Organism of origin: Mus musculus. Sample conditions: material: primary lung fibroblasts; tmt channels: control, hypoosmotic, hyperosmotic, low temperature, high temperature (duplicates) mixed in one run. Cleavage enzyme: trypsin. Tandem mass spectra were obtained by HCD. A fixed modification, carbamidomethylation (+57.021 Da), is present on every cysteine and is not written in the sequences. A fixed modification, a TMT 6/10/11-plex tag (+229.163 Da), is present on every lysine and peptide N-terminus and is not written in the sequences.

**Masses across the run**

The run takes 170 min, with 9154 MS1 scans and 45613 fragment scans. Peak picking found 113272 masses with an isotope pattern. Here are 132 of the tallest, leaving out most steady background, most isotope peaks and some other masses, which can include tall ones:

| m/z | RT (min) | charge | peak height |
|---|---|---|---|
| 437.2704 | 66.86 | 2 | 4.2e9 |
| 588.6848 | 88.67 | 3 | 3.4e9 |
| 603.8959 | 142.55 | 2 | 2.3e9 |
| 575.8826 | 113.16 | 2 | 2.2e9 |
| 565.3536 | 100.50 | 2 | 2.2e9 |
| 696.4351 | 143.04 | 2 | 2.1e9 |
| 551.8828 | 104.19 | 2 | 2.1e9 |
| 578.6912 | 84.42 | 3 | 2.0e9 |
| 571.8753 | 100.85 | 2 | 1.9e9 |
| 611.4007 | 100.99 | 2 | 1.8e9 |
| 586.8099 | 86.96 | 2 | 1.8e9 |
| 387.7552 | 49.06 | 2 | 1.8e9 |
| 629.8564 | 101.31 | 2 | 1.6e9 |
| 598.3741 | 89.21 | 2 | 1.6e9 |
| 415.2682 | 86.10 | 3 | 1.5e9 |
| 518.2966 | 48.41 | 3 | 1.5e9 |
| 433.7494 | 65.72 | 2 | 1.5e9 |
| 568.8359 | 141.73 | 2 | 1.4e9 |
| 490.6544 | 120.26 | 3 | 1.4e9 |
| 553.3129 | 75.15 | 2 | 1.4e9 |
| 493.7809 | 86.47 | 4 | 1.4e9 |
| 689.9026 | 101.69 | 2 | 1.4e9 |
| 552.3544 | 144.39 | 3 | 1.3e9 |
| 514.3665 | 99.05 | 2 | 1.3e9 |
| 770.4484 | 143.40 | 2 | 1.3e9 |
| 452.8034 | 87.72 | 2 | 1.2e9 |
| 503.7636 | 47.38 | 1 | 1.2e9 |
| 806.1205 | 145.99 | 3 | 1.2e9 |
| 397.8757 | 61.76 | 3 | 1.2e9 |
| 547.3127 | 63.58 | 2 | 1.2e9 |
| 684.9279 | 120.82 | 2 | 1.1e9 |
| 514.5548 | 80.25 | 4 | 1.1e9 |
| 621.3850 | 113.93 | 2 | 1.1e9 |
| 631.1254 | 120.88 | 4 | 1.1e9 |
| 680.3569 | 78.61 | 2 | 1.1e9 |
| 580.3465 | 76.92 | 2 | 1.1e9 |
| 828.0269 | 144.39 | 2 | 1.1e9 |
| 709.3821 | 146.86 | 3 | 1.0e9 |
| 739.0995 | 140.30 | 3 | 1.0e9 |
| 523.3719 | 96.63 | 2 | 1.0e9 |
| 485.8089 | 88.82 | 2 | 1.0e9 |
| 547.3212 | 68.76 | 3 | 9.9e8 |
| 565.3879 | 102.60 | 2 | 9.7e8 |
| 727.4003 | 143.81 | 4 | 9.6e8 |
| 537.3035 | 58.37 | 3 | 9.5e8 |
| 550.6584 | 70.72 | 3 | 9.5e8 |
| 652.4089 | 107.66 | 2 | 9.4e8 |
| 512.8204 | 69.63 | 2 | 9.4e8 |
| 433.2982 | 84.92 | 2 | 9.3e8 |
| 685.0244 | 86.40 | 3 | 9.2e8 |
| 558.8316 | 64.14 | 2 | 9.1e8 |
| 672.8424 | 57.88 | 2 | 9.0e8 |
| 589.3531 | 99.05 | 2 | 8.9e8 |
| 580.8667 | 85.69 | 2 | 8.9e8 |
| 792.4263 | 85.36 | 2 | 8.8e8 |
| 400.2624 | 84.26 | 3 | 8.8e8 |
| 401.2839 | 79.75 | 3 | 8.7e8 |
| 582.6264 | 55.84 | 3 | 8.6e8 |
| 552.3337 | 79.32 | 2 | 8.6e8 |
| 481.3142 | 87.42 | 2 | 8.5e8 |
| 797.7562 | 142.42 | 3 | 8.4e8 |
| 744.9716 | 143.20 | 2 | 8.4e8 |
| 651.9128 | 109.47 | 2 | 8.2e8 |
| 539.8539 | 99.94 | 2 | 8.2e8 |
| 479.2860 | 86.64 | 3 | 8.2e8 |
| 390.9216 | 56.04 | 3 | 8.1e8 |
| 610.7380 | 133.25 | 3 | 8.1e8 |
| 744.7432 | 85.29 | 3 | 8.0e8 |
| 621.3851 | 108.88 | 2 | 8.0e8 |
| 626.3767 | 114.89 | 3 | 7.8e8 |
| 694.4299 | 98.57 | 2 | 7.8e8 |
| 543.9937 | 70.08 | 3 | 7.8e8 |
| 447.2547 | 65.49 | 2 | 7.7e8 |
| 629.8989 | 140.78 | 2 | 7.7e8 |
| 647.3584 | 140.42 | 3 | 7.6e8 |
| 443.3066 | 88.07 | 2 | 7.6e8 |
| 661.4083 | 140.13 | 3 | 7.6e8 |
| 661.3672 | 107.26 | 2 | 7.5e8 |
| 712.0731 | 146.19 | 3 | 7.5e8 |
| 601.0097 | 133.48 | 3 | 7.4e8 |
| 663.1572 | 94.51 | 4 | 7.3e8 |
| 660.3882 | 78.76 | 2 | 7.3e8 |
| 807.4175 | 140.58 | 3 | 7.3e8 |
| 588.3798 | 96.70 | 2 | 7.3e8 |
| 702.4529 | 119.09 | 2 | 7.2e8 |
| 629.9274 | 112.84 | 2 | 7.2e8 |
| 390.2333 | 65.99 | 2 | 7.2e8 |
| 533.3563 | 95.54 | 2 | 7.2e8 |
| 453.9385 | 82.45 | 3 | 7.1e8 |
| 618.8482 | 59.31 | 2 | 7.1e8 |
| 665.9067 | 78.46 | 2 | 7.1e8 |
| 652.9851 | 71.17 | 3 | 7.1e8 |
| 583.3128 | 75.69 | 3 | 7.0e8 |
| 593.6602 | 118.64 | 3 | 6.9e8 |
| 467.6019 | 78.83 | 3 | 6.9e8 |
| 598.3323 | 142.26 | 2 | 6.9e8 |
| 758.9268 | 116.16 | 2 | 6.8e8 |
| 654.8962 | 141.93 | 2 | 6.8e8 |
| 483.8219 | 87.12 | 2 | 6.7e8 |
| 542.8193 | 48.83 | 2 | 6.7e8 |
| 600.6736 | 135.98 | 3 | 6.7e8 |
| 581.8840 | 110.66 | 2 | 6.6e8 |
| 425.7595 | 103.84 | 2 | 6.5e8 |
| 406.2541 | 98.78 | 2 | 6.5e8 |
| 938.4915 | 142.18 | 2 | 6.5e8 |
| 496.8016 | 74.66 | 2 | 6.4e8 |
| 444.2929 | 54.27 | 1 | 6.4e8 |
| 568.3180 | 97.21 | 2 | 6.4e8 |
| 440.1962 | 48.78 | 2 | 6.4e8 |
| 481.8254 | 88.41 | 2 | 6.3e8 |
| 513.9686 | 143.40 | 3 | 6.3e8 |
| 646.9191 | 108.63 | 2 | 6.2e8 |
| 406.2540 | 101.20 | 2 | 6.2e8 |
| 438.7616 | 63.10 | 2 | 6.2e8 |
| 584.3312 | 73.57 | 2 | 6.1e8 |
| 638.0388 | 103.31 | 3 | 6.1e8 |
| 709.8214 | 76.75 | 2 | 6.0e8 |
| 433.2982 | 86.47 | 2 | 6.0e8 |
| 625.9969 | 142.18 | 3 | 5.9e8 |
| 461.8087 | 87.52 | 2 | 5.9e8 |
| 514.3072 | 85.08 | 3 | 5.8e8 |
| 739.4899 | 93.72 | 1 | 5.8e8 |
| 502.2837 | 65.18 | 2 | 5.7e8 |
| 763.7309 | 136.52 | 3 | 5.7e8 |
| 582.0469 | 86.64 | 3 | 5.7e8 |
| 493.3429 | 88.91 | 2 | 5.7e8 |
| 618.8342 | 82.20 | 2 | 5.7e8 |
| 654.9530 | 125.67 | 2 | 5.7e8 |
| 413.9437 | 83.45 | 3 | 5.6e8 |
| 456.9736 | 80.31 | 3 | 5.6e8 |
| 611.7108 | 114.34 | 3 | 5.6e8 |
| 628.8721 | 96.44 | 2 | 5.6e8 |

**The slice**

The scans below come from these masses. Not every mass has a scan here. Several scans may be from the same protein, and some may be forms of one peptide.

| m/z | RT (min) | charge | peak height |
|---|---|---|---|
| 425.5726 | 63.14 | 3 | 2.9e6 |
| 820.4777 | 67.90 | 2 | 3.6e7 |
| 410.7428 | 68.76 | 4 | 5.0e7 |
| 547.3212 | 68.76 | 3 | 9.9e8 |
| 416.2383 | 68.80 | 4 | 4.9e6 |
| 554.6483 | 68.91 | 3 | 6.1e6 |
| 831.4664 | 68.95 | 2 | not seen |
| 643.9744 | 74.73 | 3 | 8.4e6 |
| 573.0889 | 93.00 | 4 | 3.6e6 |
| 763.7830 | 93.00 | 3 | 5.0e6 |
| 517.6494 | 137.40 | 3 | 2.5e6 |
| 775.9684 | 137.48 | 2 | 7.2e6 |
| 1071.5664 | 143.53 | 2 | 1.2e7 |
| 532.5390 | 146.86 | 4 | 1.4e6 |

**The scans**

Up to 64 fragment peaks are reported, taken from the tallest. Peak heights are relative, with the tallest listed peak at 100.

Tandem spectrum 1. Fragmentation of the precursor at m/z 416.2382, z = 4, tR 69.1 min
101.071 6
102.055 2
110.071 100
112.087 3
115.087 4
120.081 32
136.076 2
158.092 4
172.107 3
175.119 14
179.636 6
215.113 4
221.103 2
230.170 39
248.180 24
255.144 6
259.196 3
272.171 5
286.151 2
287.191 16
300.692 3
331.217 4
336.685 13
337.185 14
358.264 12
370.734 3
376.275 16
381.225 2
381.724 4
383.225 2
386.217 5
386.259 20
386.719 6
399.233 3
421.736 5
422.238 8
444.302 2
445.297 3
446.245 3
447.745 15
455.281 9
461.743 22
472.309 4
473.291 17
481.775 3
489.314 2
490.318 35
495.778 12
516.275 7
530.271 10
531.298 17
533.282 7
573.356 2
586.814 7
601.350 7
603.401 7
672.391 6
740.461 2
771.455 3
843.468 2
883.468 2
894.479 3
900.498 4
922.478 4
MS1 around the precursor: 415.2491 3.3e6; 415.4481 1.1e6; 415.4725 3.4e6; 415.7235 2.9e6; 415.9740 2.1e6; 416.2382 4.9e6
Leading candidate: GVSQAVEHINK, carrying a sodium ion in place of a proton (+21.982 Da) at an undetermined site [90%]
Protein: Alpha-enolase (Eno1, P17182)
What each peak is:
- 101.071: imm(Q)
- 110.071: imm(H)
- 230.170: tag ion
- 259.196: a1+
- 287.191: b1+
- 358.264: a2+
- 370.734: y4++
- 376.275: y1+
- 386.259: b2+
- 445.297: a3+
- 446.245: y5++
- 455.281: b3-H2O+
- 472.309: y2-H2O+
- 473.291: b3+
- 490.318: y2+
- 495.778: y6++
- 530.271: b8++
- 531.298: y7++
- 573.356: a4+
- 586.814: b9++
- 601.350: b4+
- 603.401: y3+
- 672.391: b5+
- 740.461: y4+
- 771.455: b6+
- 894.479: a7+
- 922.478: b7+

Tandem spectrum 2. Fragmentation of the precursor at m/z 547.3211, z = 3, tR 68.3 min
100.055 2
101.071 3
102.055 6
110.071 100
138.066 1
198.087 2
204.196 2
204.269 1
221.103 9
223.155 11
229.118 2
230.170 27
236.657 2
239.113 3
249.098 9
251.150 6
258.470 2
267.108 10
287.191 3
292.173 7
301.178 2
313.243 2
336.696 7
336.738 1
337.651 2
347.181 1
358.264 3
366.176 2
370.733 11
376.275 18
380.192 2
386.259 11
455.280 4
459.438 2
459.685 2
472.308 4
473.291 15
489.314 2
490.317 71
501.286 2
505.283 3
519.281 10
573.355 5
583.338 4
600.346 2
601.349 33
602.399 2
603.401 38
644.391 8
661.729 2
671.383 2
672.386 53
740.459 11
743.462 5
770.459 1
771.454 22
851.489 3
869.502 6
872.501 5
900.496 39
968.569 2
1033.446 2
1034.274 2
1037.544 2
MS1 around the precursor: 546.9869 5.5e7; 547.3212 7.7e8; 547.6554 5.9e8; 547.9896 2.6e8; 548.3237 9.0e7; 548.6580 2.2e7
Against scan 1, this peptide measures about 21.98 Da lighter. The peaks in common include that scan's b4+, b5+, b6+, y1+, y2+, y3+, y4+ and y4++. Shifted by that mass, divided by the ion's charge: that scan's b7+ to 900.496, b8++ to 519.281.
Leading candidate: GVSQAVEHINK [99%]
Protein: Alpha-enolase (Eno1, P17182)
What each peak is:
- 101.071: imm(Q)
- 102.055: imm(E)
- 110.071: imm(H)
- 223.155: internal HI-CO
- 229.118: internal VE
- 230.170: tag ion
- 239.113: internal EH-CO
- 249.098: internal EH-H2O
- 251.150: internal HI
- 267.108: internal EH
- 287.191: b1+
- 358.264: a2+
- 366.176: internal VEH
- 370.733: y4++
- 376.275: y1+
- 380.192: internal EHI
- 386.259: b2+
- 455.280: b3-H2O+
- 472.308: y2-H2O+
- 473.291: b3+
- 490.317: y2+
- 519.281: b8++
- 573.355: a4+
- 583.338: b4-H2O+
- 601.349: b4+
- 603.401: y3+
- 644.391: a5+
- 672.386: b5+
- 740.459: y4+
- 743.462: a6+
- 771.454: b6+
- 851.489: y5-H2O+
- 869.502: y5+
- 872.501: a7+
- 900.496: b7+
- 968.569: y6+

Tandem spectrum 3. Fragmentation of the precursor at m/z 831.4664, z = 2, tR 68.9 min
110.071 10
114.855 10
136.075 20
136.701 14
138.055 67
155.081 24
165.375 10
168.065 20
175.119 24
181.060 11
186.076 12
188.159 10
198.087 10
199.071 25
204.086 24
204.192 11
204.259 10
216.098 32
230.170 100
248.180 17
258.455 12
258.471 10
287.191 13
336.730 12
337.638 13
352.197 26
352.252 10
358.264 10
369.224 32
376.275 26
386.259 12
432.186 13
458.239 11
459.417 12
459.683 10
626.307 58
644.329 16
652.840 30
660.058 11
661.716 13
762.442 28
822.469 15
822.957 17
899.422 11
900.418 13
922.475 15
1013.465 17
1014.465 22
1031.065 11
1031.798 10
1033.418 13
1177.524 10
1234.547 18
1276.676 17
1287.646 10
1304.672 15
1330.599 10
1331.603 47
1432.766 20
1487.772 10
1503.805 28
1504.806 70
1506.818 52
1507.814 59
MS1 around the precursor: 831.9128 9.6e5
Leading candidate: no peptide assigned

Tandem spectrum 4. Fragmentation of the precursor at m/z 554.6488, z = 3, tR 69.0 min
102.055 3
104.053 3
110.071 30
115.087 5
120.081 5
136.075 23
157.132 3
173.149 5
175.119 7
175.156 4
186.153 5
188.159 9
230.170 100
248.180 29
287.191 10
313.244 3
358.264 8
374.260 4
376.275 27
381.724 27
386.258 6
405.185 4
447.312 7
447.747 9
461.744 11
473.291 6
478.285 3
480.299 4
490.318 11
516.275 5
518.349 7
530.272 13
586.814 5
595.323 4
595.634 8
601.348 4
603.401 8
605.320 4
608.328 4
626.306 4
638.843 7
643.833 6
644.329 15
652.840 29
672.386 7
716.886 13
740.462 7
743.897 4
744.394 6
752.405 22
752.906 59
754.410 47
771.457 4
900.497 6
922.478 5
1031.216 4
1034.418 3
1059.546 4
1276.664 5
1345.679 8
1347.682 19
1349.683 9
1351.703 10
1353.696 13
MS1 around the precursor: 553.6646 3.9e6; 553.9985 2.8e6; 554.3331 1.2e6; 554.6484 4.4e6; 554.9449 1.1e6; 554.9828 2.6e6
The same neutral mass as scan 1, at another charge and at about the same time. Shared peaks include that scan's b6+, b7+, b8++, b9++, y1+, y2+, y3+ and y4+.
Leading candidate: GVSQAVEHINK with a sodium ion in place of a proton (+21.982 Da); the site is not settled [90%]
Protein: Alpha-enolase (Eno1, P17182)
What each peak is:
- 110.071: imm(H)
- 230.170: tag ion
- 287.191: b1+
- 358.264: a2+
- 376.275: y1+
- 386.258: b2+
- 473.291: b3+
- 490.318: y2+
- 530.272: b8++
- 586.814: b9++
- 595.323: y8++
- 601.348: b4+
- 603.401: y3+
- 638.843: y9++
- 643.833: b10++
- 672.386: b5+
- 740.462: y4+
- 771.457: b6+
- 922.478: b7+
- 1059.546: b8+

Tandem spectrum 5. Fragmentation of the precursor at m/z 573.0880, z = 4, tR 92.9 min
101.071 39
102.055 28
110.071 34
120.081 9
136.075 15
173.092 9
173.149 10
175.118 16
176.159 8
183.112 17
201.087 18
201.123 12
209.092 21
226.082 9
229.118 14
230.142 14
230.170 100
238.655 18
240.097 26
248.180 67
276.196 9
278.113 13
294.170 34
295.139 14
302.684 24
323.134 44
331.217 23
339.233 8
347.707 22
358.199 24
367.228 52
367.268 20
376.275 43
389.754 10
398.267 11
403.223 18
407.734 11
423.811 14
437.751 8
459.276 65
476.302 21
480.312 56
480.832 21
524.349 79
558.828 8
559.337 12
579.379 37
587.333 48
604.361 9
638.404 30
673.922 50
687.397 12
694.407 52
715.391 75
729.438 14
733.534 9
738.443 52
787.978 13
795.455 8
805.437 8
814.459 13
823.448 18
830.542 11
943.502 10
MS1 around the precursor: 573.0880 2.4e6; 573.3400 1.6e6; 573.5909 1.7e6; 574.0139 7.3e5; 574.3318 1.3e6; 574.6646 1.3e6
Leading candidate: TQQQVEAEVSNIKK [99%]
Protein: COP9 signalosome complex subunit 7b (Cops7b, Q8BV13)
What each peak is:
- 101.071: imm(Q)
- 102.055: imm(E)
- 230.170: tag ion
- 331.217: b1+
- 367.268: y2++
- 376.275: y1+
- 423.811: y3++
- 459.276: b2+
- 480.832: y4++
- 524.349: y5++
- 559.337: a3+
- 587.333: b3+
- 638.404: y7++
- 673.922: y8++
- 687.397: a4+
- 715.391: b4+
- 729.438: y9-H2O++
- 733.534: y2+
- 738.443: y9++
- 787.978: y10++
- 814.459: b5+
- 943.502: b6+

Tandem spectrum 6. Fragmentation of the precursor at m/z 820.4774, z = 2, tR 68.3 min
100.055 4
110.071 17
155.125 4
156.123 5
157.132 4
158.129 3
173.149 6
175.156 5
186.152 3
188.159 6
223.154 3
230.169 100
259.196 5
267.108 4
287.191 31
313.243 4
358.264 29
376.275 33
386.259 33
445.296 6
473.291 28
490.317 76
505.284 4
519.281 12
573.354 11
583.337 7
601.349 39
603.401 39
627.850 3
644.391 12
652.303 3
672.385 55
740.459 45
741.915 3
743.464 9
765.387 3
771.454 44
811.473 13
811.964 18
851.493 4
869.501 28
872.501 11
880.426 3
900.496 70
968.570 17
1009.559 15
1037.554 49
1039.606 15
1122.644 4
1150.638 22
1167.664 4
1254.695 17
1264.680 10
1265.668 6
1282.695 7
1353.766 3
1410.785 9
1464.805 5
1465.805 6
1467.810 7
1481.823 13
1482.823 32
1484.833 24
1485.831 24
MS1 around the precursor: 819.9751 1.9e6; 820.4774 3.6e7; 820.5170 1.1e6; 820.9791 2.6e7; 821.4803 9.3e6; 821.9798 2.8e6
The same neutral mass as scan 2, in a different charge state and at about the same time. Recurring here: that scan's b7+, b8++, y1+, y2+, y3+, y4+, y5+ and y6+.
Leading candidate: GVSQAVEHINK [99%]
Protein: Alpha-enolase (Eno1, P17182)
What each peak is:
- 110.071: imm(H)
- 230.169: tag ion
- 259.196: a1+
- 267.108: internal EH
- 287.191: b1+
- 358.264: a2+
- 376.275: y1+
- 386.259: b2+
- 445.296: a3+
- 473.291: b3+
- 490.317: y2+
- 519.281: b8++
- 573.354: a4+
- 583.337: b4-H2O+
- 601.349: b4+
- 603.401: y3+
- 627.850: y9++
- 644.391: a5+
- 672.385: b5+
- 740.459: y4+
- 771.454: b6+
- 811.473: precursor-H2O++
- 811.964: precursor-NH3++
- 851.493: y5-H2O+
- 869.501: y5+
- 872.501: a7+
- 900.496: b7+
- 968.570: y6+
- 1009.559: a8+
- 1037.554: b8+
- 1039.606: y7+
- 1122.644: a9+
- 1150.638: b9+
- 1167.664: y8+
- 1254.695: y9+
- 1264.680: b10+
- 1353.766: y10+

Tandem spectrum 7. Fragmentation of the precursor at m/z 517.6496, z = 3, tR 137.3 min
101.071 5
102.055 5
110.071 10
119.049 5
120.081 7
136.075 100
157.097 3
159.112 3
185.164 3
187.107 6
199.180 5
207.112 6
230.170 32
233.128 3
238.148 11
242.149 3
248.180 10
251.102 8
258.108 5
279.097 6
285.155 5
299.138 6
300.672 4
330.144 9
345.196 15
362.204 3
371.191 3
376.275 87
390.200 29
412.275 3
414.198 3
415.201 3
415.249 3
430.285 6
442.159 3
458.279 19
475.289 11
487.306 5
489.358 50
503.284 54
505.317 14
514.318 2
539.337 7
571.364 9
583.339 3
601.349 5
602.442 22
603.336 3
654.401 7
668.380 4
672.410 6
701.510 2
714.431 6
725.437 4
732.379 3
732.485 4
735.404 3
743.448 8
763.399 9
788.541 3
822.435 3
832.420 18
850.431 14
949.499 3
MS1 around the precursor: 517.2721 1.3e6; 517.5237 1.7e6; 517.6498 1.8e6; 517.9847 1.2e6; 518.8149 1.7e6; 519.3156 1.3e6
Leading candidate: CIPYSVLLK [99%]
Protein: COP9 signalosome complex subunit 7b (Cops7b, Q8BV13)
What each peak is:
- 136.075: imm(Y)
- 159.112: internal SV-CO
- 187.107: internal SV
- 230.170: tag ion
- 251.102: internal YS
- 362.204: a1+
- 376.275: y1+
- 390.200: b1+
- 475.289: a2+
- 489.358: y2+
- 503.284: b2+
- 602.442: y3+
- 701.510: y4+
- 735.404: a4+
- 763.399: b4+
- 788.541: y5+
- 822.435: a5+
- 832.420: b5-H2O+
- 850.431: b5+
- 949.499: b6+

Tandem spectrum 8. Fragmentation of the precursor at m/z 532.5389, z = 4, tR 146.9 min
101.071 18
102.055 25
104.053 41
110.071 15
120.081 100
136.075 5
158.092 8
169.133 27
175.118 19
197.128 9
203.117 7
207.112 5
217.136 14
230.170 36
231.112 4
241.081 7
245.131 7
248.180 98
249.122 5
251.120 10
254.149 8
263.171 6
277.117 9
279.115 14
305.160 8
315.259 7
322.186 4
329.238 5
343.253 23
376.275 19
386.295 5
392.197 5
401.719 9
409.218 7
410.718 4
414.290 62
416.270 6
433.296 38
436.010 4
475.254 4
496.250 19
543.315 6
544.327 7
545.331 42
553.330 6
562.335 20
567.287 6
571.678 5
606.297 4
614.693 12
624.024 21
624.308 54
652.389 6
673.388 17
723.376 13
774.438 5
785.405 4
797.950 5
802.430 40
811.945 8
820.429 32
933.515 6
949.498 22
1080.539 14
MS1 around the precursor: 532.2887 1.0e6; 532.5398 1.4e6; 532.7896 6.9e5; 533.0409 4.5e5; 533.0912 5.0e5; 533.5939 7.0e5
Leading candidate: LAMQEFMILPVGASSFR isolated at M+1 [99%]
Protein: Alpha-enolase (Eno1, P17182)
What each peak is:
- 101.071: imm(Q)
- 102.055: imm(E)
- 104.053: imm(M)
- 120.081: imm(F)
- 158.092: y1-NH3+
- 169.133: internal PV-CO
- 175.118: y1+
- 197.128: internal PV
- 217.136: internal MI-CO
- 230.170: tag ion
- 245.131: internal MI
- 249.122: internal EF-CO
- 251.120: internal FM-CO
- 254.149: internal PVG
- 277.117: internal EF
- 279.115: internal FM
- 305.160: y2-NH3+
- 315.259: a1+
- 322.186: y2+
- 343.253: b1+
- 386.295: a2+
- 392.197: internal FMI
- 409.218: y3+
- 410.718: y8++
- 414.290: b2+
- 496.250: y4+
- 545.331: b3+
- 567.287: y5+
- 606.297: y6-H2O+
- 624.308: y6+
- 673.388: b4+
- 723.376: y7+
- 774.438: a5+
- 785.405: b5-NH3+
- 802.430: b5+
- 820.429: y8+
- 933.515: y9+
- 949.498: b6+
- 1080.539: b7+

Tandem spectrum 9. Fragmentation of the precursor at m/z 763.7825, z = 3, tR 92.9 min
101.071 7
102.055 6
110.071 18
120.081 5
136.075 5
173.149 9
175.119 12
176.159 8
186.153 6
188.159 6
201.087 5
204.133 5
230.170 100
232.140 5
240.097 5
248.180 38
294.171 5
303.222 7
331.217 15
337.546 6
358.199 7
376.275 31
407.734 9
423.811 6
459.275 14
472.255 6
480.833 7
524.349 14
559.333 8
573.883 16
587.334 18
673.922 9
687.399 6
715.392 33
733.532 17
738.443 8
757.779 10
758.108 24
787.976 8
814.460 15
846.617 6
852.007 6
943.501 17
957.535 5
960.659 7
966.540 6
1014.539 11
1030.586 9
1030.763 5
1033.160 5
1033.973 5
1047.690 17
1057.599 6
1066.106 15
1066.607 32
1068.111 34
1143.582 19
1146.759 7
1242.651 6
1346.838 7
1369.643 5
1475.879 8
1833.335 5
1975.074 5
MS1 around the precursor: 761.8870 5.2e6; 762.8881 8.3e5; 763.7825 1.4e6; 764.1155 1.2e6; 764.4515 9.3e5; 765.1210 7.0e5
The same neutral mass as scan 5, in a different charge state and at about the same time. Shared peaks include that scan's y1+, y2+, y3++, y4++, y5++, y8++, y9++ and y10++.
Leading candidate: TQQQVEAEVSNIKK [99%]
Protein: COP9 signalosome complex subunit 7b (Cops7b, Q8BV13)
What each peak is:
- 101.071: imm(Q)
- 102.055: imm(E)
- 201.087: internal EA
- 230.170: tag ion
- 303.222: a1+
- 331.217: b1+
- 376.275: y1+
- 423.811: y3++
- 459.275: b2+
- 480.833: y4++
- 524.349: y5++
- 573.883: y6++
- 587.334: b3+
- 673.922: y8++
- 687.399: a4+
- 715.392: b4+
- 733.532: y2+
- 738.443: y9++
- 757.779: precursor-H2O+++
- 758.108: precursor-NH3+++
- 787.976: y10++
- 814.460: b5+
- 846.617: y3+
- 852.007: y11++
- 943.501: b6+
- 957.535: b13++
- 960.659: y4+
- 1014.539: b7+
- 1047.690: y5+
- 1143.582: b8+
- 1146.759: y6+
- 1242.651: b9+
- 1346.838: y8+
- 1475.879: y9+

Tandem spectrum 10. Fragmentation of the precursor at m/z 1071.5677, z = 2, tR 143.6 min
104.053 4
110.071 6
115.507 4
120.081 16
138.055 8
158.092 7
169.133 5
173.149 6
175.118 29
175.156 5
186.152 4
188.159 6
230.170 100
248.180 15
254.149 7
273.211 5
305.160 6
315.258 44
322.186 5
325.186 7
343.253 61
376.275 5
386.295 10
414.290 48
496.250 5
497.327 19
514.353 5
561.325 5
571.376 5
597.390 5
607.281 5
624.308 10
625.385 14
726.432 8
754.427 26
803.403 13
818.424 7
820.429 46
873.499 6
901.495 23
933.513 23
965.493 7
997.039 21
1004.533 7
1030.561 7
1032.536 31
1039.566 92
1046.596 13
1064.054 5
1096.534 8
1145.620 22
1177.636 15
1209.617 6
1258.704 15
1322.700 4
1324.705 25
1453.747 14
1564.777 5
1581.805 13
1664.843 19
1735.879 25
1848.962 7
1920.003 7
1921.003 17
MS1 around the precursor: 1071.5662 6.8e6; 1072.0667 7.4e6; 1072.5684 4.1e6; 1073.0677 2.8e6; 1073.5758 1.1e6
Leading candidate: LAM(+15.99)QEFMILPVGASSFR [99%]
Protein: Alpha-enolase (Eno1, P17182)
What each peak is:
- 104.053: imm(M)
- 120.081: imm(F)
- 158.092: y1-NH3+
- 175.118: y1+
- 230.170: tag ion
- 254.149: internal PVG
- 305.160: y2-NH3+
- 315.258: a1+
- 322.186: y2+
- 325.186: internal PVGA
- 343.253: b1+
- 386.295: a2+
- 414.290: b2+
- 496.250: y4+
- 497.327: b3-CH4SO+
- 561.325: b3+
- 607.281: y6-NH3+
- 624.308: y6+
- 625.385: b4-CH4SO+
- 754.427: b5-CH4SO+
- 803.403: y8-NH3+
- 818.424: b5+
- 820.429: y8+
- 901.495: b6-CH4SO+
- 933.513: y9+
- 965.493: b6+
- 1032.536: b7-CH4SO+
- 1039.566: precursor-CH4SO++
- 1046.596: y10+
- 1096.534: b7+
- 1145.620: b8-CH4SO+
- 1177.636: y11+
- 1209.617: b8+
- 1258.704: b9-CH4SO+
- 1322.700: b9+
- 1324.705: y12+
- 1453.747: y13+
- 1564.777: y14-NH3+
- 1581.805: y14+
- 1664.843: y15-CH4SO+
- 1735.879: y16-CH4SO+

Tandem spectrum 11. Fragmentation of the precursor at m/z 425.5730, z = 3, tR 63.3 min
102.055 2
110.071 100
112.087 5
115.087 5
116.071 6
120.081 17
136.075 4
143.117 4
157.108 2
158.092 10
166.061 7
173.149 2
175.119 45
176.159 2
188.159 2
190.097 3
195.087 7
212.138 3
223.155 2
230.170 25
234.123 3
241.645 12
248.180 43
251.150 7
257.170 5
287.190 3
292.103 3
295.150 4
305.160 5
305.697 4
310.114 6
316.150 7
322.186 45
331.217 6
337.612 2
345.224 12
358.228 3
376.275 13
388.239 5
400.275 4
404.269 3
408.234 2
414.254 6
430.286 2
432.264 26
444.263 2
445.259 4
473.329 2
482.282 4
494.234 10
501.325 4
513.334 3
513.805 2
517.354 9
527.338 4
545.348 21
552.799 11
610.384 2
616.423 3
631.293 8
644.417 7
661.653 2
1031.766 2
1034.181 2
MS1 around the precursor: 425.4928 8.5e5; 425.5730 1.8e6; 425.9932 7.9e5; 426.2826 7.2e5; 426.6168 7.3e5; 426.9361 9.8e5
Leading candidate: TTLVHGDFR [99%]
Protein: Acyl-CoA dehydrogenase family member 10 (Acad10, Q8K370)
What each peak is:
- 110.071: imm(H)
- 112.087: imm(R-NH3)
- 120.081: imm(F)
- 157.108: y1-H2O+
- 158.092: y1-NH3+
- 175.119: y1+
- 195.087: internal HG
- 230.170: tag ion
- 305.160: y2-NH3+
- 310.114: internal HGD
- 316.150: y5++
- 322.186: y2+
- 331.217: b1+
- 404.269: a2+
- 414.254: b2-H2O+
- 432.264: b2+
- 494.234: y4+
- 517.354: a3+
- 527.338: b3-H2O+
- 545.348: b3+
- 616.423: a4+
- 631.293: y5+
- 644.417: b4+

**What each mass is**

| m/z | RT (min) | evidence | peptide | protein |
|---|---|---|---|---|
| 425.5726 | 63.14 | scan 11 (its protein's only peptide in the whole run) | TTLVHGDFR | Acad10 (rests on one peptide) |
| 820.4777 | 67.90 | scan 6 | GVSQAVEHINK | Eno1 |
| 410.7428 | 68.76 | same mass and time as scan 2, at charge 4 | GVSQAVEHINK | Eno1 |
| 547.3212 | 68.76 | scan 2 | GVSQAVEHINK | Eno1 |
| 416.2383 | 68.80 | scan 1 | GVSQAVEHINK, carrying a sodium ion in place of a proton (+21.982 Da) at an undetermined site | Eno1 |
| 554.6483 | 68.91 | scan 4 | GVSQAVEHINK, carrying a sodium ion in place of a proton (+21.982 Da) at an undetermined site | Eno1 |
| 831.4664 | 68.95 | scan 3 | not assigned | - |
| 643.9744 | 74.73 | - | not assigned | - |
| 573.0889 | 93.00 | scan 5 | TQQQVEAEVSNIKK | Cops7b |
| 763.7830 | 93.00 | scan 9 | TQQQVEAEVSNIKK | Cops7b |
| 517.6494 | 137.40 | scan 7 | CIPYSVLLK | Cops7b |
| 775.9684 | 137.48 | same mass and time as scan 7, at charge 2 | CIPYSVLLK | Cops7b |
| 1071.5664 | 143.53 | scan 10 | LAM(+15.99)QEFMILPVGASSFR | Eno1 |
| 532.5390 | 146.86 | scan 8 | LAMQEFMILPVGASSFR isolated at M+1 | Eno1 |

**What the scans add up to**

- Scans 1, 2, 4, 6, 8 and 10: 2 peptides of Alpha-enolase (Eno1, P17182). These scans cover residues 61-71 and 163-179 of its 434 residues.
- Scans 5, 7 and 9: 2 peptides of COP9 signalosome complex subunit 7b (Cops7b, Q8BV13). These scans cover residues 110-118 and 205-218 of its 264 residues.